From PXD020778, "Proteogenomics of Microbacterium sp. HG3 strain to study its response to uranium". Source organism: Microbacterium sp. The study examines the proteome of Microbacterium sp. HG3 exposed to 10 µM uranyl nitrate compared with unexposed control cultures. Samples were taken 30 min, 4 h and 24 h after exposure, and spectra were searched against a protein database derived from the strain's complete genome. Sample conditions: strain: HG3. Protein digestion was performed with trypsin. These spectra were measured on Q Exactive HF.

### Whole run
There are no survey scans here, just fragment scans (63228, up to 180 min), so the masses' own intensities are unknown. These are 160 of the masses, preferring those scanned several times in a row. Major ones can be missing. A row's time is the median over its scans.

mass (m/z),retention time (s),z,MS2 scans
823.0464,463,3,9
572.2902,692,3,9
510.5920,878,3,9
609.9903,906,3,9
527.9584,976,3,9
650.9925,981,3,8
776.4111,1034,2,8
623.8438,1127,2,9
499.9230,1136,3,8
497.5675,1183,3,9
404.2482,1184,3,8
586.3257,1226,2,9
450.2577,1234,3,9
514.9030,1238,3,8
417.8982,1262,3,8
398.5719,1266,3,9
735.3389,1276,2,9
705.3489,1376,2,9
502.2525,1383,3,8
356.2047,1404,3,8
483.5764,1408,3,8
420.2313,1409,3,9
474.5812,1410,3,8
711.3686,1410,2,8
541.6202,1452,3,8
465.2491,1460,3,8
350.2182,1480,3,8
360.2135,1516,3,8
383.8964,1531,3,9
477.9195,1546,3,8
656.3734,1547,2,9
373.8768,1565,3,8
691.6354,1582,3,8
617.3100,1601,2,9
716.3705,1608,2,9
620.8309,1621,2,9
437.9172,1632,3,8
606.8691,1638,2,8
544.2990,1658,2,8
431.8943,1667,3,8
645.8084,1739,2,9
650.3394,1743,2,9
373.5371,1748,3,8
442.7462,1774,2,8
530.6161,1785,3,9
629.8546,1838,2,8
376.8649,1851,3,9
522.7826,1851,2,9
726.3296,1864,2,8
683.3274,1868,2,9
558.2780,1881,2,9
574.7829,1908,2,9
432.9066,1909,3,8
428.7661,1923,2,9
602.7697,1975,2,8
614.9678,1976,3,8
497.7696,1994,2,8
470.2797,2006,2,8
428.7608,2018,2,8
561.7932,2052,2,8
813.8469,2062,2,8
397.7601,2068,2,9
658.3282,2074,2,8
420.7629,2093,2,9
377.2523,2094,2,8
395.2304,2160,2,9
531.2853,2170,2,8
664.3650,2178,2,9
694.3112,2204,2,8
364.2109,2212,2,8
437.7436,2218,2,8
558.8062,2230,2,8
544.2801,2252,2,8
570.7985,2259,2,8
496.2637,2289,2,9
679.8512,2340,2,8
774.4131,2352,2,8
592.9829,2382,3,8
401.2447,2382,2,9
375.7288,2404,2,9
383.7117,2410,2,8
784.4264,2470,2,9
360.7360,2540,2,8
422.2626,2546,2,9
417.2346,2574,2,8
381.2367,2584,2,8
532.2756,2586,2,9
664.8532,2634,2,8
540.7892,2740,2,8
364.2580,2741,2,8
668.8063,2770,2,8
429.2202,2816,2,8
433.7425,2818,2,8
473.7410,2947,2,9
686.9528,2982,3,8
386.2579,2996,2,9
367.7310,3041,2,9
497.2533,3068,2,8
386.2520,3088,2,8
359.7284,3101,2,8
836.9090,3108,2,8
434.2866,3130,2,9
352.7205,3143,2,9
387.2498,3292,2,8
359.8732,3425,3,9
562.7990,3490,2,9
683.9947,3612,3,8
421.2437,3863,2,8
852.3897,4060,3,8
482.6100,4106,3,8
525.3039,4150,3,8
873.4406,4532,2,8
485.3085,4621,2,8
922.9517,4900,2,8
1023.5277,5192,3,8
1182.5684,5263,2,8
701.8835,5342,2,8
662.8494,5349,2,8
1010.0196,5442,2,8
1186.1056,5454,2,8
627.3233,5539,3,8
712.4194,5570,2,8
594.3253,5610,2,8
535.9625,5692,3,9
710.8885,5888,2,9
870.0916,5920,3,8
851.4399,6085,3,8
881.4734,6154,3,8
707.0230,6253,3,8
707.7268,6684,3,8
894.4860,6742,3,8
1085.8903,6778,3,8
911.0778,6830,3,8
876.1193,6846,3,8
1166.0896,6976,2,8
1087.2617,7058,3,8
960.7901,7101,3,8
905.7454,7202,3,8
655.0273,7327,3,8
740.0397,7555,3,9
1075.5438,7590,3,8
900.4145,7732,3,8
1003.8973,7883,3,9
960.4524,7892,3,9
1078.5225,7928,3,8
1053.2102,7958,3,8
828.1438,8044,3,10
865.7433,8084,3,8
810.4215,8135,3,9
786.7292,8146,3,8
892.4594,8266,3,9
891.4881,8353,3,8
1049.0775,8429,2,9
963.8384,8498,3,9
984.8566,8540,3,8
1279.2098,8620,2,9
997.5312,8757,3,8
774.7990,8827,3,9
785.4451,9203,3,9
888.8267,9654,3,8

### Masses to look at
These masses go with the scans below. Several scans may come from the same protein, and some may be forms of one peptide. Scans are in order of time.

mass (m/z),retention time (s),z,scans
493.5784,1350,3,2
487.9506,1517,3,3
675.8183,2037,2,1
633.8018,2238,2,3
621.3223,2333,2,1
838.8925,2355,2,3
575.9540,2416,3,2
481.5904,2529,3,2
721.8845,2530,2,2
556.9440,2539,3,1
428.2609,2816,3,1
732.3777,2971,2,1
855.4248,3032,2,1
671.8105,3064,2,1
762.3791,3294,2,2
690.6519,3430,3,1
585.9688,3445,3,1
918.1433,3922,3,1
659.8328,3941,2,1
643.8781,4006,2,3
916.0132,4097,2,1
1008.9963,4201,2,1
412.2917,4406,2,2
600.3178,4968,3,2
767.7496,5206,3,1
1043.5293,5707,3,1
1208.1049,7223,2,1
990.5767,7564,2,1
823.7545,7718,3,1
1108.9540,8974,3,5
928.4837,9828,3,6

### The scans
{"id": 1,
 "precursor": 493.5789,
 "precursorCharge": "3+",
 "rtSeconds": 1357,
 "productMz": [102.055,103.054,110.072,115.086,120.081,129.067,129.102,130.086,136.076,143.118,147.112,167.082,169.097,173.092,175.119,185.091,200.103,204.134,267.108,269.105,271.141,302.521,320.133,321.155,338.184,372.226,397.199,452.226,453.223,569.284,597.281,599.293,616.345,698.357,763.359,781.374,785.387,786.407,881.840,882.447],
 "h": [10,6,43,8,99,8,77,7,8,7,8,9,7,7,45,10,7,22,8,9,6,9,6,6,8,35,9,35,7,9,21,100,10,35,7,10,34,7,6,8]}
Peak assignments:
| m/z | ion |
|---|---|
| 175.12 | y1+ |
| 338.18 | y2+ |
| 452.23 | y3+ |
| 599.29 | y4+ |
| 698.36 | y5+ |
| 785.39 | y6+ |
| 882.45 | y7+ |
| 397.20 | b3+ |
| 597.28 | b5+ |
| 781.37 | b7+ |
| 321.16 | y2-NH3+ |
| 763.36 | b7-H2O+ |
| 569.28 | a5+ |
| 167.08 | internal PS-H2O |
| 169.10 | internal AP |
| 185.09 | internal PS |
| 267.11 | internal HE |
| 269.11 | internal MH |
| 102.06 | immonium E |
| 110.07 | immonium H |
| 120.08 | immonium F |
| 136.08 | immonium Y |
Top hit: KMHEAPSVFNYR
Posterior probability: 99%
Protein: Type I methionyl aminopeptidase (map, A0ACD4B3R9, Microbacterium maritypicum)

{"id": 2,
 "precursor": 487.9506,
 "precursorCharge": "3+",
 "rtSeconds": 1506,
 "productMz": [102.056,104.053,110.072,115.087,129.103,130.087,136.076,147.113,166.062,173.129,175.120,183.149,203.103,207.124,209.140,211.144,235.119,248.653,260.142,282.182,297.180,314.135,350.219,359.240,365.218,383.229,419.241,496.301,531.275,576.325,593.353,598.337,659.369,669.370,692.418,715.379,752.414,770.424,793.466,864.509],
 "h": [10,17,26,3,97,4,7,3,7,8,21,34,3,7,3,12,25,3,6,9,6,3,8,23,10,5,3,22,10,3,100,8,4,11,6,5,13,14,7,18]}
Peak assignments:
| m/z | ion |
|---|---|
| 175.12 | y1+ |
| 359.24 | y3+ |
| 496.30 | y4+ |
| 248.65 | y4++ |
| 593.35 | y5+ |
| 297.18 | y5++ |
| 692.42 | y6+ |
| 793.47 | y7+ |
| 864.51 | y8+ |
| 598.34 | b6+ |
| 669.37 | b7+ |
| 770.42 | b8+ |
| 576.33 | y5-NH3+ |
| 752.41 | b8-H2O+ |
| 183.15 | internal PI-CO |
| 207.12 | internal PH-CO |
| 211.14 | internal PI |
| 235.12 | internal PH |
| 260.14 | internal MK |
| 282.18 | internal PIA |
| 383.23 | internal PIAT |
| 419.24 | internal PHAL |
| 104.05 | immonium M |
| 110.07 | immonium H |
Top hit: AGMKPIATVPHALR
Posterior probability: 99%
Protein: Chorismate synthase (aroC, A0AAJ5VEA1, Microbacterium maritypicum)

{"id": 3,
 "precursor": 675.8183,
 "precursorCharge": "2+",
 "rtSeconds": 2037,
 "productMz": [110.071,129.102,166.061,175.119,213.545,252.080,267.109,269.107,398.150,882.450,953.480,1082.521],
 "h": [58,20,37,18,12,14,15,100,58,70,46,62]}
Against scan 1, this peptide measures about 128.09 Da lighter. Shared peaks include that scan's y1+ and y7+. Shifted by that mass: scan 1's b3+ to 269.11 (b2+ here).
Peak assignments:
| m/z | ion |
|---|---|
| 175.12 | y1+ |
| 882.45 | y7+ |
| 953.48 | y8+ |
| 1082.52 | y9+ |
| 269.11 | b2+ |
| 398.15 | b3+ |
| 267.11 | internal HE |
| 110.07 | immonium H |
Top hit: MHEAPSVFNYR
Posterior probability: 90%
Protein: Type I methionyl aminopeptidase (map, A0ACD4B3R9, Microbacterium maritypicum)

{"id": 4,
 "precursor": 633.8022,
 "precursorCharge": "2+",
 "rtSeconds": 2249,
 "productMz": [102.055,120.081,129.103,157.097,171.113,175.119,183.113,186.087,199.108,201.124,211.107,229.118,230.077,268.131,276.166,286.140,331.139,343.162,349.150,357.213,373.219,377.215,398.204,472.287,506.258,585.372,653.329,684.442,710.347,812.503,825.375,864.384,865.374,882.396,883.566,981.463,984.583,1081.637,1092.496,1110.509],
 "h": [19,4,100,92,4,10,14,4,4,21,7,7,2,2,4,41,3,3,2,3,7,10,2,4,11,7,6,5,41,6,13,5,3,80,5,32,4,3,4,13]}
Peak assignments:
| m/z | ion |
|---|---|
| 175.12 | y1+ |
| 276.17 | y2+ |
| 377.22 | y3+ |
| 506.26 | y4+ |
| 653.33 | y5+ |
| 710.35 | y6+ |
| 825.38 | y7+ |
| 882.40 | y8+ |
| 981.46 | y9+ |
| 1110.51 | y10+ |
| 157.10 | b2+ |
| 286.14 | b3+ |
| 1092.50 | b11+ |
| 864.38 | y8-H2O+ |
| 865.37 | y8-NH3+ |
| 268.13 | b3-H2O+ |
| 129.10 | a2+ |
| 201.12 | internal VE-CO |
| 211.11 | internal VE-H2O |
| 229.12 | internal VE |
| 230.08 | internal GDG |
| 102.06 | immonium E |
| 120.08 | immonium F |
Top hit: GVEVGDGFETTR
Posterior probability: 99%
Protein: Chorismate synthase (aroC, A0AAJ5VEA1, Microbacterium maritypicum)

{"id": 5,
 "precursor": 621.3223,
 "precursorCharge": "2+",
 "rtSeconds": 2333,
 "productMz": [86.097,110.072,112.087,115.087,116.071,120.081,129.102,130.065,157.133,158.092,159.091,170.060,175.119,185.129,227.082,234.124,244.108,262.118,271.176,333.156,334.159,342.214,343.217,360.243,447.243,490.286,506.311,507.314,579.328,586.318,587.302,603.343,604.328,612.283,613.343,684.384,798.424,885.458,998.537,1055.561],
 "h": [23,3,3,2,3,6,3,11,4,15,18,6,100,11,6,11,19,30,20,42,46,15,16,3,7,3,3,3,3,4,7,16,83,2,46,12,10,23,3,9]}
Peak assignments:
| m/z | ion |
|---|---|
| 175.12 | y1+ |
| 613.34 | y6+ |
| 684.38 | y7+ |
| 798.42 | y8+ |
| 885.46 | y9+ |
| 998.54 | y10+ |
| 1055.56 | y11+ |
| 244.11 | b2+ |
| 158.09 | y1-NH3+ |
| 612.28 | b6-NH3+ |
| 86.10 | immonium L/I |
| 112.09 | immonium R-NH3 |
| 159.09 | immonium W |
Top hit: WGLSNAPAAAQR
Posterior probability: 99%
Protein: FAD-dependent oxidoreductase (MLI01_15730, A0A4Y4B4L3, Microbacterium maritypicum)

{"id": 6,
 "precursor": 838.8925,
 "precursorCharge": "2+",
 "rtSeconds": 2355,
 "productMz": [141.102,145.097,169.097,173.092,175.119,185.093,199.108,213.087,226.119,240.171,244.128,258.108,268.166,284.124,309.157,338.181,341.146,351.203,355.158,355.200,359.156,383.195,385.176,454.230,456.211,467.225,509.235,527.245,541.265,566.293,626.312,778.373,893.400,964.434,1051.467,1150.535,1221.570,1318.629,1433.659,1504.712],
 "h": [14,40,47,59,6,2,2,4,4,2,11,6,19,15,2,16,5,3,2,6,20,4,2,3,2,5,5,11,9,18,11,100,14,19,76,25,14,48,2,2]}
Peak assignments:
| m/z | ion |
|---|---|
| 175.12 | y1+ |
| 338.18 | y2+ |
| 467.23 | y3+ |
| 566.29 | y4+ |
| 778.37 | y6+ |
| 893.40 | y7+ |
| 964.43 | y8+ |
| 1051.47 | y9+ |
| 1150.54 | y10+ |
| 1221.57 | y11+ |
| 1318.63 | y12+ |
| 1433.66 | y13+ |
| 173.09 | b2+ |
| 244.13 | b3+ |
| 359.16 | b4+ |
| 456.21 | b5+ |
| 527.25 | b6+ |
| 626.31 | b7+ |
| 226.12 | b3-H2O+ |
| 341.15 | b4-H2O+ |
| 509.24 | b6-H2O+ |
| 145.10 | a2+ |
| 141.10 | internal PA-CO |
| 169.10 | internal PA |
| 185.09 | internal DP-CO |
| 213.09 | internal DP |
| 258.11 | internal AAD |
| 268.17 | internal PAV |
| 284.12 | internal ADP |
| 355.16 | internal AADP |
| 355.20 | internal PAVS |
| 383.20 | internal DPAV |
| 541.27 | internal PAVSAD |
Top hit: TAADPAVSADPDVEYR
Posterior probability: 99%

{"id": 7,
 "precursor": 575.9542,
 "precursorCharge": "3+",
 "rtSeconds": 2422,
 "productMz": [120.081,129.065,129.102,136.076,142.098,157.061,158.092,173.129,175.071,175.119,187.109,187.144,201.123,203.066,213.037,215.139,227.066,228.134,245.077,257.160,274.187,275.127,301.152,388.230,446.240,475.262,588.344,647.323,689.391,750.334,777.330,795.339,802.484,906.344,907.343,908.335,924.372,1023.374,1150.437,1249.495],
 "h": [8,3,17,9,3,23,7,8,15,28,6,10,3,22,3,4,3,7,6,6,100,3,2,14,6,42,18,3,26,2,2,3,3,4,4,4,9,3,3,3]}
Peak assignments:
| m/z | ion |
|---|---|
| 175.12 | y1+ |
| 274.19 | y2+ |
| 388.23 | y4+ |
| 475.26 | y5+ |
| 588.34 | y6+ |
| 689.39 | y7+ |
| 802.48 | y8+ |
| 795.34 | b6+ |
| 924.37 | b7+ |
| 158.09 | y1-NH3+ |
| 257.16 | y2-NH3+ |
| 777.33 | b6-H2O+ |
| 907.34 | b7-NH3+ |
| 173.13 | internal IS-CO |
| 187.14 | internal LT-CO |
| 201.12 | internal IS |
| 215.14 | internal LT |
| 227.07 | internal DE-H2O |
| 245.08 | internal DE |
| 301.15 | internal SGGV |
| 120.08 | immonium F |
Top hit: M(ox)KFEQDELTISGGVR
Posterior probability: 98%
Protein: Chorismate synthase (aroC, A0AAJ5VEA1, Microbacterium maritypicum)

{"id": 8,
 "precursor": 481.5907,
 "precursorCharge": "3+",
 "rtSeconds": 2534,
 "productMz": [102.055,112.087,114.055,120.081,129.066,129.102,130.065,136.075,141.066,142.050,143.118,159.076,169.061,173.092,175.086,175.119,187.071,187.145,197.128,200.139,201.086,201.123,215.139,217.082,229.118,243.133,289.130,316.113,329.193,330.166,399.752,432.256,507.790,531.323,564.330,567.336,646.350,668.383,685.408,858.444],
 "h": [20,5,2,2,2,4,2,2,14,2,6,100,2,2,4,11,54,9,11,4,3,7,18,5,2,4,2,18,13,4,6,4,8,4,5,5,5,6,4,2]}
Peak assignments:
| m/z | ion |
|---|---|
| 175.12 | y1+ |
| 329.19 | y3+ |
| 685.41 | y6+ |
| 399.75 | y7++ |
| 507.79 | y9++ |
| 564.33 | y10++ |
| 187.07 | b2+ |
| 316.11 | b3+ |
| 567.34 | y5-NH3+ |
| 668.38 | y6-NH3+ |
| 169.06 | b2-H2O+ |
| 159.08 | a2+ |
| 173.09 | internal AE-CO |
| 187.15 | internal IT-CO |
| 197.13 | internal IT-H2O |
| 201.09 | internal AE |
| 201.12 | internal TV |
| 215.14 | internal IT |
| 217.08 | internal TD |
| 229.12 | internal DL |
| 243.13 | internal EI |
| 330.17 | internal ITD |
| 102.06 | immonium E |
| 112.09 | immonium R-NH3 |
Top hit: DAEITDLTVRPGR
Posterior probability: 99%
Protein: Short chain dehydrogenase (MLI01_09580, A0A4Y4B860, Microbacterium maritypicum)

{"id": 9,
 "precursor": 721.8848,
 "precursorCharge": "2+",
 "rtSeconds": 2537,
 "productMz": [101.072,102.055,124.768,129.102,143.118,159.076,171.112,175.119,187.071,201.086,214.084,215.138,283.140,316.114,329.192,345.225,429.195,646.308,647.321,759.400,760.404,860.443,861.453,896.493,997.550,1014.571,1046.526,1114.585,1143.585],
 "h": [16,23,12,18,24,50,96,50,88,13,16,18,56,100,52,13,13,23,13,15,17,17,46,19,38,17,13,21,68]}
The same neutral mass as scan 8, in a different charge state and at about the same time. Recurring here: scan 8's b2+, b3+, y1+ and y3+.
Peak assignments:
| m/z | ion |
|---|---|
| 175.12 | y1+ |
| 329.19 | y3+ |
| 1014.57 | y9+ |
| 187.07 | b2+ |
| 316.11 | b3+ |
| 429.20 | b4+ |
| 1114.59 | b10+ |
| 896.49 | y8-NH3+ |
| 997.55 | y9-NH3+ |
| 159.08 | a2+ |
| 201.09 | internal AE |
| 215.14 | internal IT |
| 102.06 | immonium E |
Top hit: DAEITDLTVRPGR
Posterior probability: 90%
Protein: Short chain dehydrogenase (MLI01_09580, A0A4Y4B860, Microbacterium maritypicum)

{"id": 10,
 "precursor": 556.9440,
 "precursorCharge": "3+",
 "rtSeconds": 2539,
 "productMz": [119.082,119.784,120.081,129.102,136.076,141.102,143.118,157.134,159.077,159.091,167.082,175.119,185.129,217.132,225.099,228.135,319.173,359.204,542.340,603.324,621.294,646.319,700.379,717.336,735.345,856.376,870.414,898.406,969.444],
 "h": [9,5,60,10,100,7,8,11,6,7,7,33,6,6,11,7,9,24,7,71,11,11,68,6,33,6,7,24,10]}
Peak assignments:
| m/z | ion |
|---|---|
| 175.12 | y1+ |
| 359.20 | y3+ |
| 603.32 | y5+ |
| 700.38 | y6+ |
| 225.10 | b2+ |
| 621.29 | b6+ |
| 735.35 | b8+ |
| 898.41 | b9+ |
| 969.44 | b10+ |
| 717.34 | b8-H2O+ |
| 870.41 | a9+ |
| 120.08 | immonium F |
| 136.08 | immonium Y |
Top hit: SHPLGEGGYAPPFPSR
Posterior probability: 99%

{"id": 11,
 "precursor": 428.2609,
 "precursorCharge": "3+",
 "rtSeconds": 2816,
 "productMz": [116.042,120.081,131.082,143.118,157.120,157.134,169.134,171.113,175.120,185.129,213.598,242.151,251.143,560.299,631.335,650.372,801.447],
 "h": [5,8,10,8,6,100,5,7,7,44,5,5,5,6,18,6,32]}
Peak assignments:
| m/z | ion |
|---|---|
| 175.12 | y1+ |
| 560.30 | y4+ |
| 631.34 | y5+ |
| 801.45 | y7+ |
| 185.13 | b2+ |
| 157.13 | a2+ |
| 143.12 | internal IG-CO |
| 171.11 | internal IG |
| 242.15 | internal AIG |
Top hit: ALIAIGLAC(cam)KPR
Posterior probability: 90%
Protein: ABC transporter ATP-binding protein (NMQ05_03930, A0ACD4B868, Microbacterium maritypicum)

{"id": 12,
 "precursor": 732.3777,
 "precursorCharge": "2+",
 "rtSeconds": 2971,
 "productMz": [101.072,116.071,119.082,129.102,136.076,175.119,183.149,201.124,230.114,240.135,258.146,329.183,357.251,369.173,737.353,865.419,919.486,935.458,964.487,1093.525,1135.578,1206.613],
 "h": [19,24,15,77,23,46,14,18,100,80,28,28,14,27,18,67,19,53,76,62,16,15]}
Peak assignments:
| m/z | ion |
|---|---|
| 175.12 | y1+ |
| 737.35 | y6+ |
| 865.42 | y7+ |
| 964.49 | y8+ |
| 1093.53 | y9+ |
| 1206.61 | y10+ |
| 258.15 | b3+ |
| 240.14 | b3-H2O+ |
| 101.07 | immonium Q |
| 136.08 | immonium Y |
Top hit: ASVLEVQNADYVR
Posterior probability: 99%
Protein: Peptide ABC transporter permease (NS220_03630, A0A147F016, Microbacterium testaceum)

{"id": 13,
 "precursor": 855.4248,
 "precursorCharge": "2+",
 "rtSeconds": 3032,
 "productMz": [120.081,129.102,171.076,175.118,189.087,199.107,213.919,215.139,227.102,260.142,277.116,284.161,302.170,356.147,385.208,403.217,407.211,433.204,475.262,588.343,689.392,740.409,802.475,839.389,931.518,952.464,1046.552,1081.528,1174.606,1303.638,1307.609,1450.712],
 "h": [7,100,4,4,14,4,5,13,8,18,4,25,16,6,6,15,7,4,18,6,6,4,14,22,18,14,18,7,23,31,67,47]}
Relative to scan 7, the neutral mass is about 16.01 Da lighter. The peaks in common include scan 7's y1+, y5+, y6+, y7+ and y8+.
Peak assignments:
| m/z | ion |
|---|---|
| 175.12 | y1+ |
| 475.26 | y5+ |
| 588.34 | y6+ |
| 689.39 | y7+ |
| 802.48 | y8+ |
| 931.52 | y9+ |
| 1046.55 | y10+ |
| 1174.61 | y11+ |
| 1303.64 | y12+ |
| 1450.71 | y13+ |
| 260.14 | b2+ |
| 407.21 | b3+ |
| 120.08 | immonium F |
Top hit: MKFEQDELTISGGVR
Posterior probability: 90%
Protein: Chorismate synthase (aroC, A0AAJ5VEA1, Microbacterium maritypicum)
Looks chimeric with: TSLTPEEIGEYSGQAK (2+), giving b2+ 189.09, b3+ 302.17, b4+ 403.22, y8+ 839.39, y9+ 952.46, y12+ 1307.61

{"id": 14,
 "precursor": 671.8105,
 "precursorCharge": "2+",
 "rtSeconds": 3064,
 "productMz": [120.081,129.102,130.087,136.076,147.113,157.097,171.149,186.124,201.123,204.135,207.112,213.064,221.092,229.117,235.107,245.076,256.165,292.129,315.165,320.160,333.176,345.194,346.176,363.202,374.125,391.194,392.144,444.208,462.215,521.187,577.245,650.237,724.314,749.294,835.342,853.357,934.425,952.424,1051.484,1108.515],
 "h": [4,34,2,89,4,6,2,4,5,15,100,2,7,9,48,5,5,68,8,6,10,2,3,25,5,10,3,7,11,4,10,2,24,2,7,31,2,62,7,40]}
Peak assignments:
| m/z | ion |
|---|---|
| 147.11 | y1+ |
| 204.14 | y2+ |
| 333.18 | y3+ |
| 462.22 | y4+ |
| 577.25 | y5+ |
| 724.31 | y6+ |
| 853.36 | y7+ |
| 952.42 | y8+ |
| 1051.48 | y9+ |
| 1108.52 | y10+ |
| 235.11 | b2+ |
| 292.13 | b3+ |
| 391.19 | b4+ |
| 129.10 | y1-H2O+ |
| 130.09 | y1-NH3+ |
| 186.12 | y2-H2O+ |
| 315.17 | y3-H2O+ |
| 444.21 | y4-H2O+ |
| 835.34 | y7-H2O+ |
| 207.11 | a2+ |
| 363.20 | a4+ |
| 157.10 | internal GV |
| 201.12 | internal VE-CO |
| 221.09 | internal YG |
| 229.12 | internal VE |
| 245.08 | internal DE |
| 256.17 | internal GVV |
| 320.16 | internal YGV |
| 392.14 | internal EFD |
| 521.19 | internal EFDE |
| 120.08 | immonium F |
| 136.08 | immonium Y |
Top hit: AYGVVEFDEEGK
Posterior probability: 99%

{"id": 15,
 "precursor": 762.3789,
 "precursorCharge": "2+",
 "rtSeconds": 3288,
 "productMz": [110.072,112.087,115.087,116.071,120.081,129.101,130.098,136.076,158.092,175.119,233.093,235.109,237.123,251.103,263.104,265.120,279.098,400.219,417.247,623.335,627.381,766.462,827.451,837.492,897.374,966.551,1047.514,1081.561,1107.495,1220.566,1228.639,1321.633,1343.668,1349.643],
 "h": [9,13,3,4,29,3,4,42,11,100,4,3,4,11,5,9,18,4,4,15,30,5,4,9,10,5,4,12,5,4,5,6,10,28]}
Peak assignments:
| m/z | ion |
|---|---|
| 175.12 | y1+ |
| 417.25 | y3+ |
| 627.38 | y5+ |
| 623.34 | y10++ |
| 279.10 | b2+ |
| 897.37 | b7+ |
| 1349.64 | b11+ |
| 158.09 | y1-NH3+ |
| 400.22 | y3-NH3+ |
| 766.46 | y6-NH3+ |
| 837.49 | y7-NH3+ |
| 1081.56 | y9-NH3+ |
| 1228.64 | y10-NH3+ |
| 1343.67 | y11-NH3+ |
| 251.10 | a2+ |
| 235.11 | internal DF-CO |
| 263.10 | internal DF |
| 112.09 | immonium R-NH3 |
| 120.08 | immonium F |
| 136.08 | immonium Y |
Top hit: YDFDEARPILER
Posterior probability: 90%
Protein: Chorismate synthase (aroC, A0AAJ5VEA1, Microbacterium maritypicum)

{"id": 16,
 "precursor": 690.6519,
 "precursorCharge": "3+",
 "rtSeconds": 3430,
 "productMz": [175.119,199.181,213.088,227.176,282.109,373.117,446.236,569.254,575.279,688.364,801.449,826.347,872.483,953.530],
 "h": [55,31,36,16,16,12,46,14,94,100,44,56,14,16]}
Peak assignments:
| m/z | ion |
|---|---|
| 175.12 | y1+ |
| 446.24 | y4+ |
| 575.28 | y5+ |
| 688.36 | y6+ |
| 801.45 | y7+ |
| 872.48 | y8+ |
| 569.25 | b5+ |
| 826.35 | b8+ |
| 199.18 | internal LI-CO |
| 213.09 | internal PD |
| 227.18 | internal LI |
| 373.12 | internal PDC(cam) |
Top hit: GC(cam)THLADAPDC(cam)ALIEAAER
Posterior probability: 90%
Protein: Ribosome small subunit-dependent GTPase A (rsgA, A0ACD4B227, Microbacterium maritypicum)

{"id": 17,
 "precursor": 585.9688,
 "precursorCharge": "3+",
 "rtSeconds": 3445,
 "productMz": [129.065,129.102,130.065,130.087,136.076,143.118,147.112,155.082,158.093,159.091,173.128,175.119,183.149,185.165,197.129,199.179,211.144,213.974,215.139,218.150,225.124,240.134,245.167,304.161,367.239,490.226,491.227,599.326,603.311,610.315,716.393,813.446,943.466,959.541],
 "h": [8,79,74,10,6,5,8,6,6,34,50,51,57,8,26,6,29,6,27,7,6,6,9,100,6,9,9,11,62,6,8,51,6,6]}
Peak assignments:
| m/z | ion |
|---|---|
| 175.12 | y1+ |
| 304.16 | y2+ |
| 490.23 | y4+ |
| 603.31 | y5+ |
| 716.39 | y6+ |
| 813.45 | y7+ |
| 158.09 | y1-NH3+ |
| 225.12 | b2-H2O+ |
| 610.32 | b5-H2O+ |
| 215.14 | a2+ |
| 183.15 | internal PL-CO |
| 211.14 | internal PL |
| 159.09 | immonium W |
Top hit: ELEKQWEPLLADER
Posterior probability: 45%
Close rivals: ELEKQWEPILADER (45%)
Leucine and isoleucine cannot be told apart here.
Protein: Putative carbon starvation protein (MLI01_15980, A0A4Y4BA33, Microbacterium maritypicum)

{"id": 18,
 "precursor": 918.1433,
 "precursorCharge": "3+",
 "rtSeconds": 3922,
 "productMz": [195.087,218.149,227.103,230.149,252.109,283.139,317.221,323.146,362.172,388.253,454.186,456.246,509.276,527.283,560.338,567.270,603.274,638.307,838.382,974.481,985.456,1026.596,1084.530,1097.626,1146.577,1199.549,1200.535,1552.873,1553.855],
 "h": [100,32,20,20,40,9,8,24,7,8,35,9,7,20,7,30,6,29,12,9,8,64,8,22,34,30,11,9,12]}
Peak assignments:
| m/z | ion |
|---|---|
| 218.15 | y2+ |
| 317.22 | y3+ |
| 388.25 | y4+ |
| 230.15 | y5++ |
| 560.34 | y6+ |
| 1026.60 | y11+ |
| 1097.63 | y12+ |
| 1552.87 | y16+ |
| 195.09 | b2+ |
| 252.11 | b3+ |
| 323.15 | b4+ |
| 454.19 | b5+ |
| 567.27 | b6+ |
| 638.31 | b7+ |
| 838.38 | b9+ |
| 985.46 | b10+ |
| 1084.53 | b11+ |
| 1199.55 | b12+ |
| 227.10 | internal PE |
| 283.14 | internal APN |
| 362.17 | internal FVD |
| 456.25 | internal PETK |
| 527.28 | internal PETKA |
Top hit: GHGAMIAAEFVDPETKAPNAALTAAVAK at M+1
Posterior probability: 90%
Protein: 4-aminobutyrate--2-oxoglutarate transaminase (gabT, A0ACD4B3L7, Microbacterium maritypicum)

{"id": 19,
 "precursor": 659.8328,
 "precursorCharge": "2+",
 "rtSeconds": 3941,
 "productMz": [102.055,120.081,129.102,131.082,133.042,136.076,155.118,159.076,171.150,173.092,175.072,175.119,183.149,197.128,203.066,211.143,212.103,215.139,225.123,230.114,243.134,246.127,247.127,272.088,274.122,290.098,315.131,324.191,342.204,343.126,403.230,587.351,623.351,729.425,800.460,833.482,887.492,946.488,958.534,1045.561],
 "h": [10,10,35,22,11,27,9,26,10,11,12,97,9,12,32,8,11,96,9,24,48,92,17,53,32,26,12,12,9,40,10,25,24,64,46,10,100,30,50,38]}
Peak assignments:
| m/z | ion |
|---|---|
| 175.12 | y1+ |
| 403.23 | y3+ |
| 587.35 | y5+ |
| 729.43 | y7+ |
| 800.46 | y8+ |
| 887.49 | y9+ |
| 958.53 | y10+ |
| 203.07 | b2+ |
| 290.10 | b3+ |
| 272.09 | b3-H2O+ |
| 343.13 | b4-H2O+ |
| 175.07 | a2+ |
| 131.08 | internal SA-CO |
| 159.08 | internal SA |
| 212.10 | internal SAA-H2O |
| 230.11 | internal SAA |
| 342.20 | internal LLD |
Top hit: SDSAASAAAALLDR
Posterior probability: 99%

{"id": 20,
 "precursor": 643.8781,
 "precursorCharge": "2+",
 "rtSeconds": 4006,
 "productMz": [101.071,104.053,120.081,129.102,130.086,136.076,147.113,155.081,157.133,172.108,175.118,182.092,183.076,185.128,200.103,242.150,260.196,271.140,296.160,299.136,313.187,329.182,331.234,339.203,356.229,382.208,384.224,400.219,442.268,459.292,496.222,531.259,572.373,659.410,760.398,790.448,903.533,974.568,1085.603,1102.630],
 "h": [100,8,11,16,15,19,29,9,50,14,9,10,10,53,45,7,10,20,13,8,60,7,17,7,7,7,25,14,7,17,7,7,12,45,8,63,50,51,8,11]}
Peak assignments:
| m/z | ion |
|---|---|
| 147.11 | y1+ |
| 260.20 | y2+ |
| 331.23 | y3+ |
| 459.29 | y4+ |
| 572.37 | y5+ |
| 659.41 | y6+ |
| 790.45 | y7+ |
| 903.53 | y8+ |
| 974.57 | y9+ |
| 1102.63 | y10+ |
| 185.13 | b2+ |
| 313.19 | b3+ |
| 384.22 | b4+ |
| 129.10 | y1-H2O+ |
| 130.09 | y1-NH3+ |
| 442.27 | y4-NH3+ |
| 1085.60 | y10-NH3+ |
| 296.16 | b3-NH3+ |
| 157.13 | a2+ |
| 356.23 | a4+ |
| 172.11 | internal AQ-CO |
| 200.10 | internal AQ |
| 242.15 | internal IQ |
| 271.14 | internal AQA |
| 329.18 | internal SIQ |
| 400.22 | internal SIQA |
| 101.07 | immonium Q |
| 104.05 | immonium M |
Top hit: LAQALMSIQAIK
Posterior probability: 99%
Protein: Chorismate synthase (aroC, A0AAJ5VEA1, Microbacterium maritypicum)

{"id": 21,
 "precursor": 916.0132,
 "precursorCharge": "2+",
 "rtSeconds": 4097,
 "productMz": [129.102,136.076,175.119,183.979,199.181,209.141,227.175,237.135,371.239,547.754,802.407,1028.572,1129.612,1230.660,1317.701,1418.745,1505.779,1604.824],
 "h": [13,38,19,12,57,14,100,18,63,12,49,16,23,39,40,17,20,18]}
Peak assignments:
| m/z | ion |
|---|---|
| 175.12 | y1+ |
| 371.24 | y3+ |
| 802.41 | y7+ |
| 1028.57 | y9+ |
| 1129.61 | y10+ |
| 1230.66 | y11+ |
| 1317.70 | y12+ |
| 1418.75 | y13+ |
| 1505.78 | y14+ |
| 227.18 | b2+ |
| 199.18 | a2+ |
Top hit: LIVSTSTTLITTNDPVR
Posterior probability: 99%
Protein: LLM class flavin-dependent oxidoreductase (F6W70_06900, A0AAD3X4C8, Microbacterium maritypicum)

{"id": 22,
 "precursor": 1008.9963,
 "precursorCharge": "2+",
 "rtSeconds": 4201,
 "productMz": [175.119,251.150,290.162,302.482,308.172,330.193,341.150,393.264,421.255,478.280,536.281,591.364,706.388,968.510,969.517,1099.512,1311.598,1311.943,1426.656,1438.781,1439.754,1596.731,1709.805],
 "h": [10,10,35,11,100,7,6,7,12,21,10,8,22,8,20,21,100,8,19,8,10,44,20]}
Peak assignments:
| m/z | ion |
|---|---|
| 175.12 | y1+ |
| 1099.51 | y10+ |
| 1311.60 | y12+ |
| 1596.73 | y15+ |
| 1709.81 | y16+ |
| 308.17 | b3+ |
| 421.26 | b4+ |
| 478.28 | b5+ |
| 591.36 | b6+ |
| 706.39 | b7+ |
| 290.16 | b3-H2O+ |
| 393.26 | a4+ |
| 251.15 | internal LH |
Top hit: GLHLGIDPDNTGAAAFYER
Posterior probability: 90%

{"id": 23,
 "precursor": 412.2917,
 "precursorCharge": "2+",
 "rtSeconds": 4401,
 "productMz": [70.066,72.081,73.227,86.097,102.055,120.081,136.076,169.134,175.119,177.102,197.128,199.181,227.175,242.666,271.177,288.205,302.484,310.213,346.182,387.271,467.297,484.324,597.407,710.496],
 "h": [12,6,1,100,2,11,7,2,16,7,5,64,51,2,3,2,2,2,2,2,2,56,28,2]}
Peak assignments:
| m/z | ion |
|---|---|
| 175.12 | y1+ |
| 288.21 | y2+ |
| 387.27 | y3+ |
| 484.32 | y4+ |
| 242.67 | y4++ |
| 597.41 | y5+ |
| 710.50 | y6+ |
| 227.18 | b2+ |
| 271.18 | y2-NH3+ |
| 467.30 | y4-NH3+ |
| 199.18 | a2+ |
| 169.13 | internal PV-CO |
| 197.13 | internal PV |
| 310.21 | internal LPV |
| 70.07 | immonium P |
| 72.08 | immonium V |
| 86.10 | immonium L/I |
Top hit: LLLPVLR
Posterior probability: 95%
Protein: Short chain dehydrogenase (MLI01_09580, A0A4Y4B860, Microbacterium maritypicum)

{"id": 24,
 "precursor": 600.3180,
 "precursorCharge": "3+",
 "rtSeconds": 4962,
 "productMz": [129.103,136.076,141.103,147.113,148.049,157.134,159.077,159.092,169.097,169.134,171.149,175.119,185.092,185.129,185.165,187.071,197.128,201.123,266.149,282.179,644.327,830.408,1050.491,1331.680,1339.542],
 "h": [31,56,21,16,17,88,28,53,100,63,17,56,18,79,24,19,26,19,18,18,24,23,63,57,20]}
Peak assignments:
| m/z | ion |
|---|---|
| 175.12 | y1+ |
| 644.33 | y5+ |
| 830.41 | y6+ |
| 1050.49 | y8+ |
| 1331.68 | y11+ |
| 185.13 | b2+ |
| 157.13 | a2+ |
| 141.10 | internal PA-CO |
| 159.08 | internal AS |
| 169.10 | internal PA |
| 169.13 | internal PV-CO |
| 185.09 | internal SP |
| 197.13 | internal PV |
| 282.18 | internal PAI |
| 136.08 | immonium Y |
| 159.09 | immonium W |
Top hit: IASPVPAIGYWANHFR
Posterior probability: 90%
Protein: Putative carbon starvation protein (MLI01_15980, A0A4Y4BA33, Microbacterium maritypicum)

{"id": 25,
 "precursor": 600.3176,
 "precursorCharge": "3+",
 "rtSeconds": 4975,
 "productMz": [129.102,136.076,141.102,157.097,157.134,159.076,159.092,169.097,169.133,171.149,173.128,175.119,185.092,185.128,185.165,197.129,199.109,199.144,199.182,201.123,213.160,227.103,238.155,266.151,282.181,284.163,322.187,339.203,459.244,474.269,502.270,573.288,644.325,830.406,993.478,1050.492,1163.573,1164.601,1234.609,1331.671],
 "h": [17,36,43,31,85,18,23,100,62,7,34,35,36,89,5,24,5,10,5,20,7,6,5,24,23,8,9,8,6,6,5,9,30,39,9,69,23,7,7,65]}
Same precursor as scan 24 and at about the same time. The peaks in common include that scan's b2+, y1+, y5+, y6+, y8+ and y11+.
Peak assignments:
| m/z | ion |
|---|---|
| 175.12 | y1+ |
| 322.19 | y2+ |
| 459.24 | y3+ |
| 573.29 | y4+ |
| 644.33 | y5+ |
| 830.41 | y6+ |
| 993.48 | y7+ |
| 1050.49 | y8+ |
| 1163.57 | y9+ |
| 1234.61 | y10+ |
| 1331.67 | y11+ |
| 185.13 | b2+ |
| 157.13 | a2+ |
| 141.10 | internal PA-CO |
| 157.10 | internal SP-CO |
| 159.08 | internal AS |
| 169.10 | internal PA |
| 169.13 | internal PV-CO |
| 185.09 | internal SP |
| 197.13 | internal PV |
| 266.15 | internal SPV-H2O |
| 282.18 | internal PAI |
| 284.16 | internal SPV |
| 339.20 | internal PAIG |
| 502.27 | internal PAIGY |
| 136.08 | immonium Y |
| 159.09 | immonium W |
Top hit: IASPVPAIGYWANHFR
Posterior probability: 99%
Protein: Putative carbon starvation protein (MLI01_15980, A0A4Y4BA33, Microbacterium maritypicum)

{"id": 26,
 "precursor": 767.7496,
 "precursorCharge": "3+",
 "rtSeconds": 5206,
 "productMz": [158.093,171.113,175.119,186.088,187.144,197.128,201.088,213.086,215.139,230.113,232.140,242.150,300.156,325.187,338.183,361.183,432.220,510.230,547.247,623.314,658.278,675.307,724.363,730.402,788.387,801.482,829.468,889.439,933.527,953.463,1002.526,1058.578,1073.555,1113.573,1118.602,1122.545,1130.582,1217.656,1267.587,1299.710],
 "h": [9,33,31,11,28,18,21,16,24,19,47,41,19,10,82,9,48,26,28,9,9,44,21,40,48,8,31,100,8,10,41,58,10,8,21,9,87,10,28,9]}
Peak assignments:
| m/z | ion |
|---|---|
| 175.12 | y1+ |
| 232.14 | y2+ |
| 361.18 | y3+ |
| 432.22 | y4+ |
| 547.25 | y5+ |
| 675.31 | y6+ |
| 788.39 | y7+ |
| 889.44 | y8+ |
| 1002.53 | y9+ |
| 1073.56 | y10+ |
| 1130.58 | y11+ |
| 730.40 | b8+ |
| 829.47 | b9+ |
| 1058.58 | b12+ |
| 1299.71 | b15+ |
| 158.09 | y1-NH3+ |
| 658.28 | y6-NH3+ |
| 171.11 | internal VA |
| 186.09 | internal GAG |
| 187.14 | internal LT-CO |
| 197.13 | internal LT-H2O |
| 201.09 | internal AE |
| 215.14 | internal LT |
| 230.11 | internal TGA |
| 242.15 | internal LQ |
Top hit: FRGAGVAAVTGALGALTLQDAEGR
Posterior probability: 99%

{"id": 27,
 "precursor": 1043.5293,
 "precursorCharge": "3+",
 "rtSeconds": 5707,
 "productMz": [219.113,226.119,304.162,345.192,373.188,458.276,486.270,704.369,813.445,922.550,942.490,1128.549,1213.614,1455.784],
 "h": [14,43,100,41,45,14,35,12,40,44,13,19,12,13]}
Peak assignments:
| m/z | ion |
|---|---|
| 304.16 | y2+ |
| 813.45 | y7+ |
| 942.49 | y8+ |
| 1128.55 | y9+ |
| 219.11 | b2+ |
| 704.37 | b7+ |
| 226.12 | internal PAG |
| 373.19 | internal PAGF |
| 486.27 | internal PAGFL |
Top hit: FAPAGFLPSAEERELEKQWEPLLADER
Posterior probability: 30%
Close rivals: FAPAGFLPSAEERELEKQWEPILADER (30%); another sequence or form (40%)
Leucine and isoleucine cannot be told apart here.
Protein: Putative carbon starvation protein (MLI01_15980, A0A4Y4BA33, Microbacterium maritypicum), if the peptide is right

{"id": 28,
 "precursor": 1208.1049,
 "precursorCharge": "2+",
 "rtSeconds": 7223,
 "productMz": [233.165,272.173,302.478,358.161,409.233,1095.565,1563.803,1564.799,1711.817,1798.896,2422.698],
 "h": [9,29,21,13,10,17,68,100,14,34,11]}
Peak assignments:
| m/z | ion |
|---|---|
| 272.17 | y2+ |
| 409.23 | y3+ |
| 1095.57 | y10+ |
| 1563.80 | y14+ |
| 358.16 | b3+ |
| 1564.80 | y14+ M+1 |
Top hit: ELDLFSFPEEIGSGLSVWHPR
Posterior probability: 90%

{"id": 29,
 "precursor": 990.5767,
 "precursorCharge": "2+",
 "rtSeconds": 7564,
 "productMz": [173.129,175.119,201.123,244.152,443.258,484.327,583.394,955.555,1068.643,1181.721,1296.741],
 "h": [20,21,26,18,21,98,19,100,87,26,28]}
Peak assignments:
| m/z | ion |
|---|---|
| 175.12 | y1+ |
| 484.33 | y4+ |
| 583.39 | y5+ |
| 955.56 | y9+ |
| 1068.64 | y10+ |
| 1181.72 | y11+ |
| 1296.74 | y12+ |
| 201.12 | b2+ |
| 173.13 | a2+ |
Top hit: TVLEQLDILGSEVVPVLR
Posterior probability: 99%
Protein: LLM class flavin-dependent oxidoreductase (F6W70_06900, A0AAD3X4C8, Microbacterium maritypicum)

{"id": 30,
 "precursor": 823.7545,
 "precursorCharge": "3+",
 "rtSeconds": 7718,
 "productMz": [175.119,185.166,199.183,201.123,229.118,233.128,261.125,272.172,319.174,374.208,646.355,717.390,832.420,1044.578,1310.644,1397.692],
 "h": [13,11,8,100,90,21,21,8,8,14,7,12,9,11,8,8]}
Peak assignments:
| m/z | ion |
|---|---|
| 175.12 | y1+ |
| 319.17 | y3+ |
| 646.36 | y6+ |
| 717.39 | y7+ |
| 832.42 | y8+ |
| 1044.58 | y10+ |
| 1310.64 | y12+ |
| 1397.69 | y13+ |
| 229.12 | b2+ |
| 201.12 | a2+ |
| 233.13 | internal PY-CO |
| 261.13 | internal PY |
| 374.21 | internal PYL |
Top hit: DLVPYLIEESHEVIDAVEVGSR
Posterior probability: 90%

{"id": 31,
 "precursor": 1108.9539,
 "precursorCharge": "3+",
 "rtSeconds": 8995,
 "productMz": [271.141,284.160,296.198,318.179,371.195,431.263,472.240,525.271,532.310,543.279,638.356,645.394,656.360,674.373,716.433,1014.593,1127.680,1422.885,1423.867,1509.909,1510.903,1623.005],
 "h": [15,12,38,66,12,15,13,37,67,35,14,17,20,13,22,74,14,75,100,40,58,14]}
Peak assignments:
| m/z | ion |
|---|---|
| 318.18 | y3+ |
| 431.26 | y4+ |
| 532.31 | y5+ |
| 645.39 | y6+ |
| 716.43 | y7+ |
| 1014.59 | y10+ |
| 1127.68 | y11+ |
| 1422.89 | y14+ |
| 1509.91 | y15+ |
| 1623.01 | y16+ |
| 674.37 | b7+ |
| 371.20 | b4-H2O+ |
| 472.24 | b5-H2O+ |
| 543.28 | b6-H2O+ |
| 656.36 | b7-H2O+ |
| 271.14 | internal AAQ |
| 284.16 | internal SPV |
| 296.20 | internal PVV |
| 1510.90 | y15+ M+1 |
Top hit: TVSTTAIDPTVAAGAAQFLSPVVLGLQALTINGK
Posterior probability: 90%

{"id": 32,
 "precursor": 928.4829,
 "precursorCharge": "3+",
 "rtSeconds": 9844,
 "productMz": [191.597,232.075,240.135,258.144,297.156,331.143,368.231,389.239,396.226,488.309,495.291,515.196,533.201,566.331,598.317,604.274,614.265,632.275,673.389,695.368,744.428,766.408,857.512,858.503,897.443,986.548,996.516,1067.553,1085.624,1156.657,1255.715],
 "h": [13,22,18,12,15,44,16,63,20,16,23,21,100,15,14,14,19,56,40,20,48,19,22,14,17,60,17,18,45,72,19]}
Peak assignments:
| m/z | ion |
|---|---|
| 389.24 | y3+ |
| 488.31 | y4+ |
| 673.39 | y6+ |
| 744.43 | y7+ |
| 857.51 | y8+ |
| 986.55 | y9+ |
| 1085.62 | y10+ |
| 1156.66 | y11+ |
| 1255.72 | y12+ |
| 533.20 | b5+ |
| 632.28 | b6+ |
| 258.14 | y2-H2O+ |
| 515.20 | b5-H2O+ |
| 614.27 | b6-H2O+ |
| 604.27 | a6+ |
| 232.08 | internal C(cam)A |
| 240.14 | internal PAA |
| 297.16 | internal PAAG |
| 331.14 | internal VC(cam)A |
| 396.23 | internal PAAGV |
| 495.29 | internal PAAGVV |
Top hit: SDVC(cam)AVPAAGVVAEAMVAVELANAVLEK
Posterior probability: 90%
Protein: Chorismate synthase (aroC, A0AAJ5VEA1, Microbacterium maritypicum)

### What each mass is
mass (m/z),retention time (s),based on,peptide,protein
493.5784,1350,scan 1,KMHEAPSVFNYR,map
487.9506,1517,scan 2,AGMKPIATVPHALR,aroC
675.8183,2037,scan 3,MHEAPSVFNYR,map
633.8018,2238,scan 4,GVEVGDGFETTR,aroC
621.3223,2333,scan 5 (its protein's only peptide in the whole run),WGLSNAPAAAQR,FAD-dependent oxidoreductase (A0A4Y4B4L3) (rests on one peptide)
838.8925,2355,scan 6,TAADPAVSADPDVEYR,-
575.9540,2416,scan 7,M(ox)KFEQDELTISGGVR,aroC
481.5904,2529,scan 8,DAEITDLTVRPGR,Short chain dehydrogenase (A0A4Y4B860)
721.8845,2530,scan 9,DAEITDLTVRPGR,Short chain dehydrogenase (A0A4Y4B860)
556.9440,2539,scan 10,SHPLGEGGYAPPFPSR,-
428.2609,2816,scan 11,ALIAIGLAC(cam)KPR,ABC transporter ATP-binding protein (A0ACD4B868)
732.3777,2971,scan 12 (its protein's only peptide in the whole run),ASVLEVQNADYVR,Peptide ABC transporter permease (A0A147F016) (rests on one peptide)
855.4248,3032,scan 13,MKFEQDELTISGGVR,aroC
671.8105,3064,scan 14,AYGVVEFDEEGK,-
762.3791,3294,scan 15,YDFDEARPILER,aroC
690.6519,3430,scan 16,GC(cam)THLADAPDC(cam)ALIEAAER,rsgA
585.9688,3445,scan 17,ELEKQWEPLLADER (I or L uncertain),Putative carbon starvation protein (A0A4Y4BA33)
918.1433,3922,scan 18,GHGAMIAAEFVDPETKAPNAALTAAVAK at M+1,gabT
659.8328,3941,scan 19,SDSAASAAAALLDR,-
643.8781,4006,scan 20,LAQALMSIQAIK,aroC
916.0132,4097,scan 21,LIVSTSTTLITTNDPVR,LLM class flavin-dependent oxidoreductase (A0AAD3X4C8)
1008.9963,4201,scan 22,GLHLGIDPDNTGAAAFYER,-
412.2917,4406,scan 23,LLLPVLR,Short chain dehydrogenase (A0A4Y4B860)
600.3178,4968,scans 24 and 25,IASPVPAIGYWANHFR,Putative carbon starvation protein (A0A4Y4BA33)
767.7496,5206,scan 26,FRGAGVAAVTGALGALTLQDAEGR,-
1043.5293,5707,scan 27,FAPAGFLPSAEERELEKQWEPLLADER (only a guess),"Putative carbon starvation protein (A0A4Y4BA33), if the peptide is right"
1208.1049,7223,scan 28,ELDLFSFPEEIGSGLSVWHPR,-
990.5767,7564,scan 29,TVLEQLDILGSEVVPVLR,LLM class flavin-dependent oxidoreductase (A0AAD3X4C8)
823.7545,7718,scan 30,DLVPYLIEESHEVIDAVEVGSR,-
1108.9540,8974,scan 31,TVSTTAIDPTVAAGAAQFLSPVVLGLQALTINGK,-
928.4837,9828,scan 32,SDVC(cam)AVPAAGVVAEAMVAVELANAVLEK,aroC

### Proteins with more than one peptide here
- Scans 1 and 3: 2 peptides of Type I methionyl aminopeptidase (map, A0ACD4B3R9, Microbacterium maritypicum). These scans cover residues 189-200 of its 283 residues.
- Scans 2, 4, 7, 13, 15, 20 and 32: 6 peptides of Chorismate synthase (aroC, A0AAJ5VEA1, Microbacterium maritypicum). These scans cover residues 50-64, 123-134, 247-270, 311-324 and 341-368 of its 409 residues.
- Scans 8, 9 and 23: 2 peptides of Short chain dehydrogenase (MLI01_09580, A0A4Y4B860, Microbacterium maritypicum). These scans cover residues 114-120 and 217-229 of its 229 residues.
- Scans 17, 24 and 25: 2 peptides of Putative carbon starvation protein (MLI01_15980, A0A4Y4BA33, Microbacterium maritypicum). These scans cover residues 693-708 and 793-806 of its 811 residues. Scan 27 may belong here too.
- Scans 21 and 29: 2 peptides of LLM class flavin-dependent oxidoreductase (F6W70_06900, A0AAD3X4C8, Microbacterium maritypicum). These scans cover residues 83-99 and 324-341 of its 408 residues.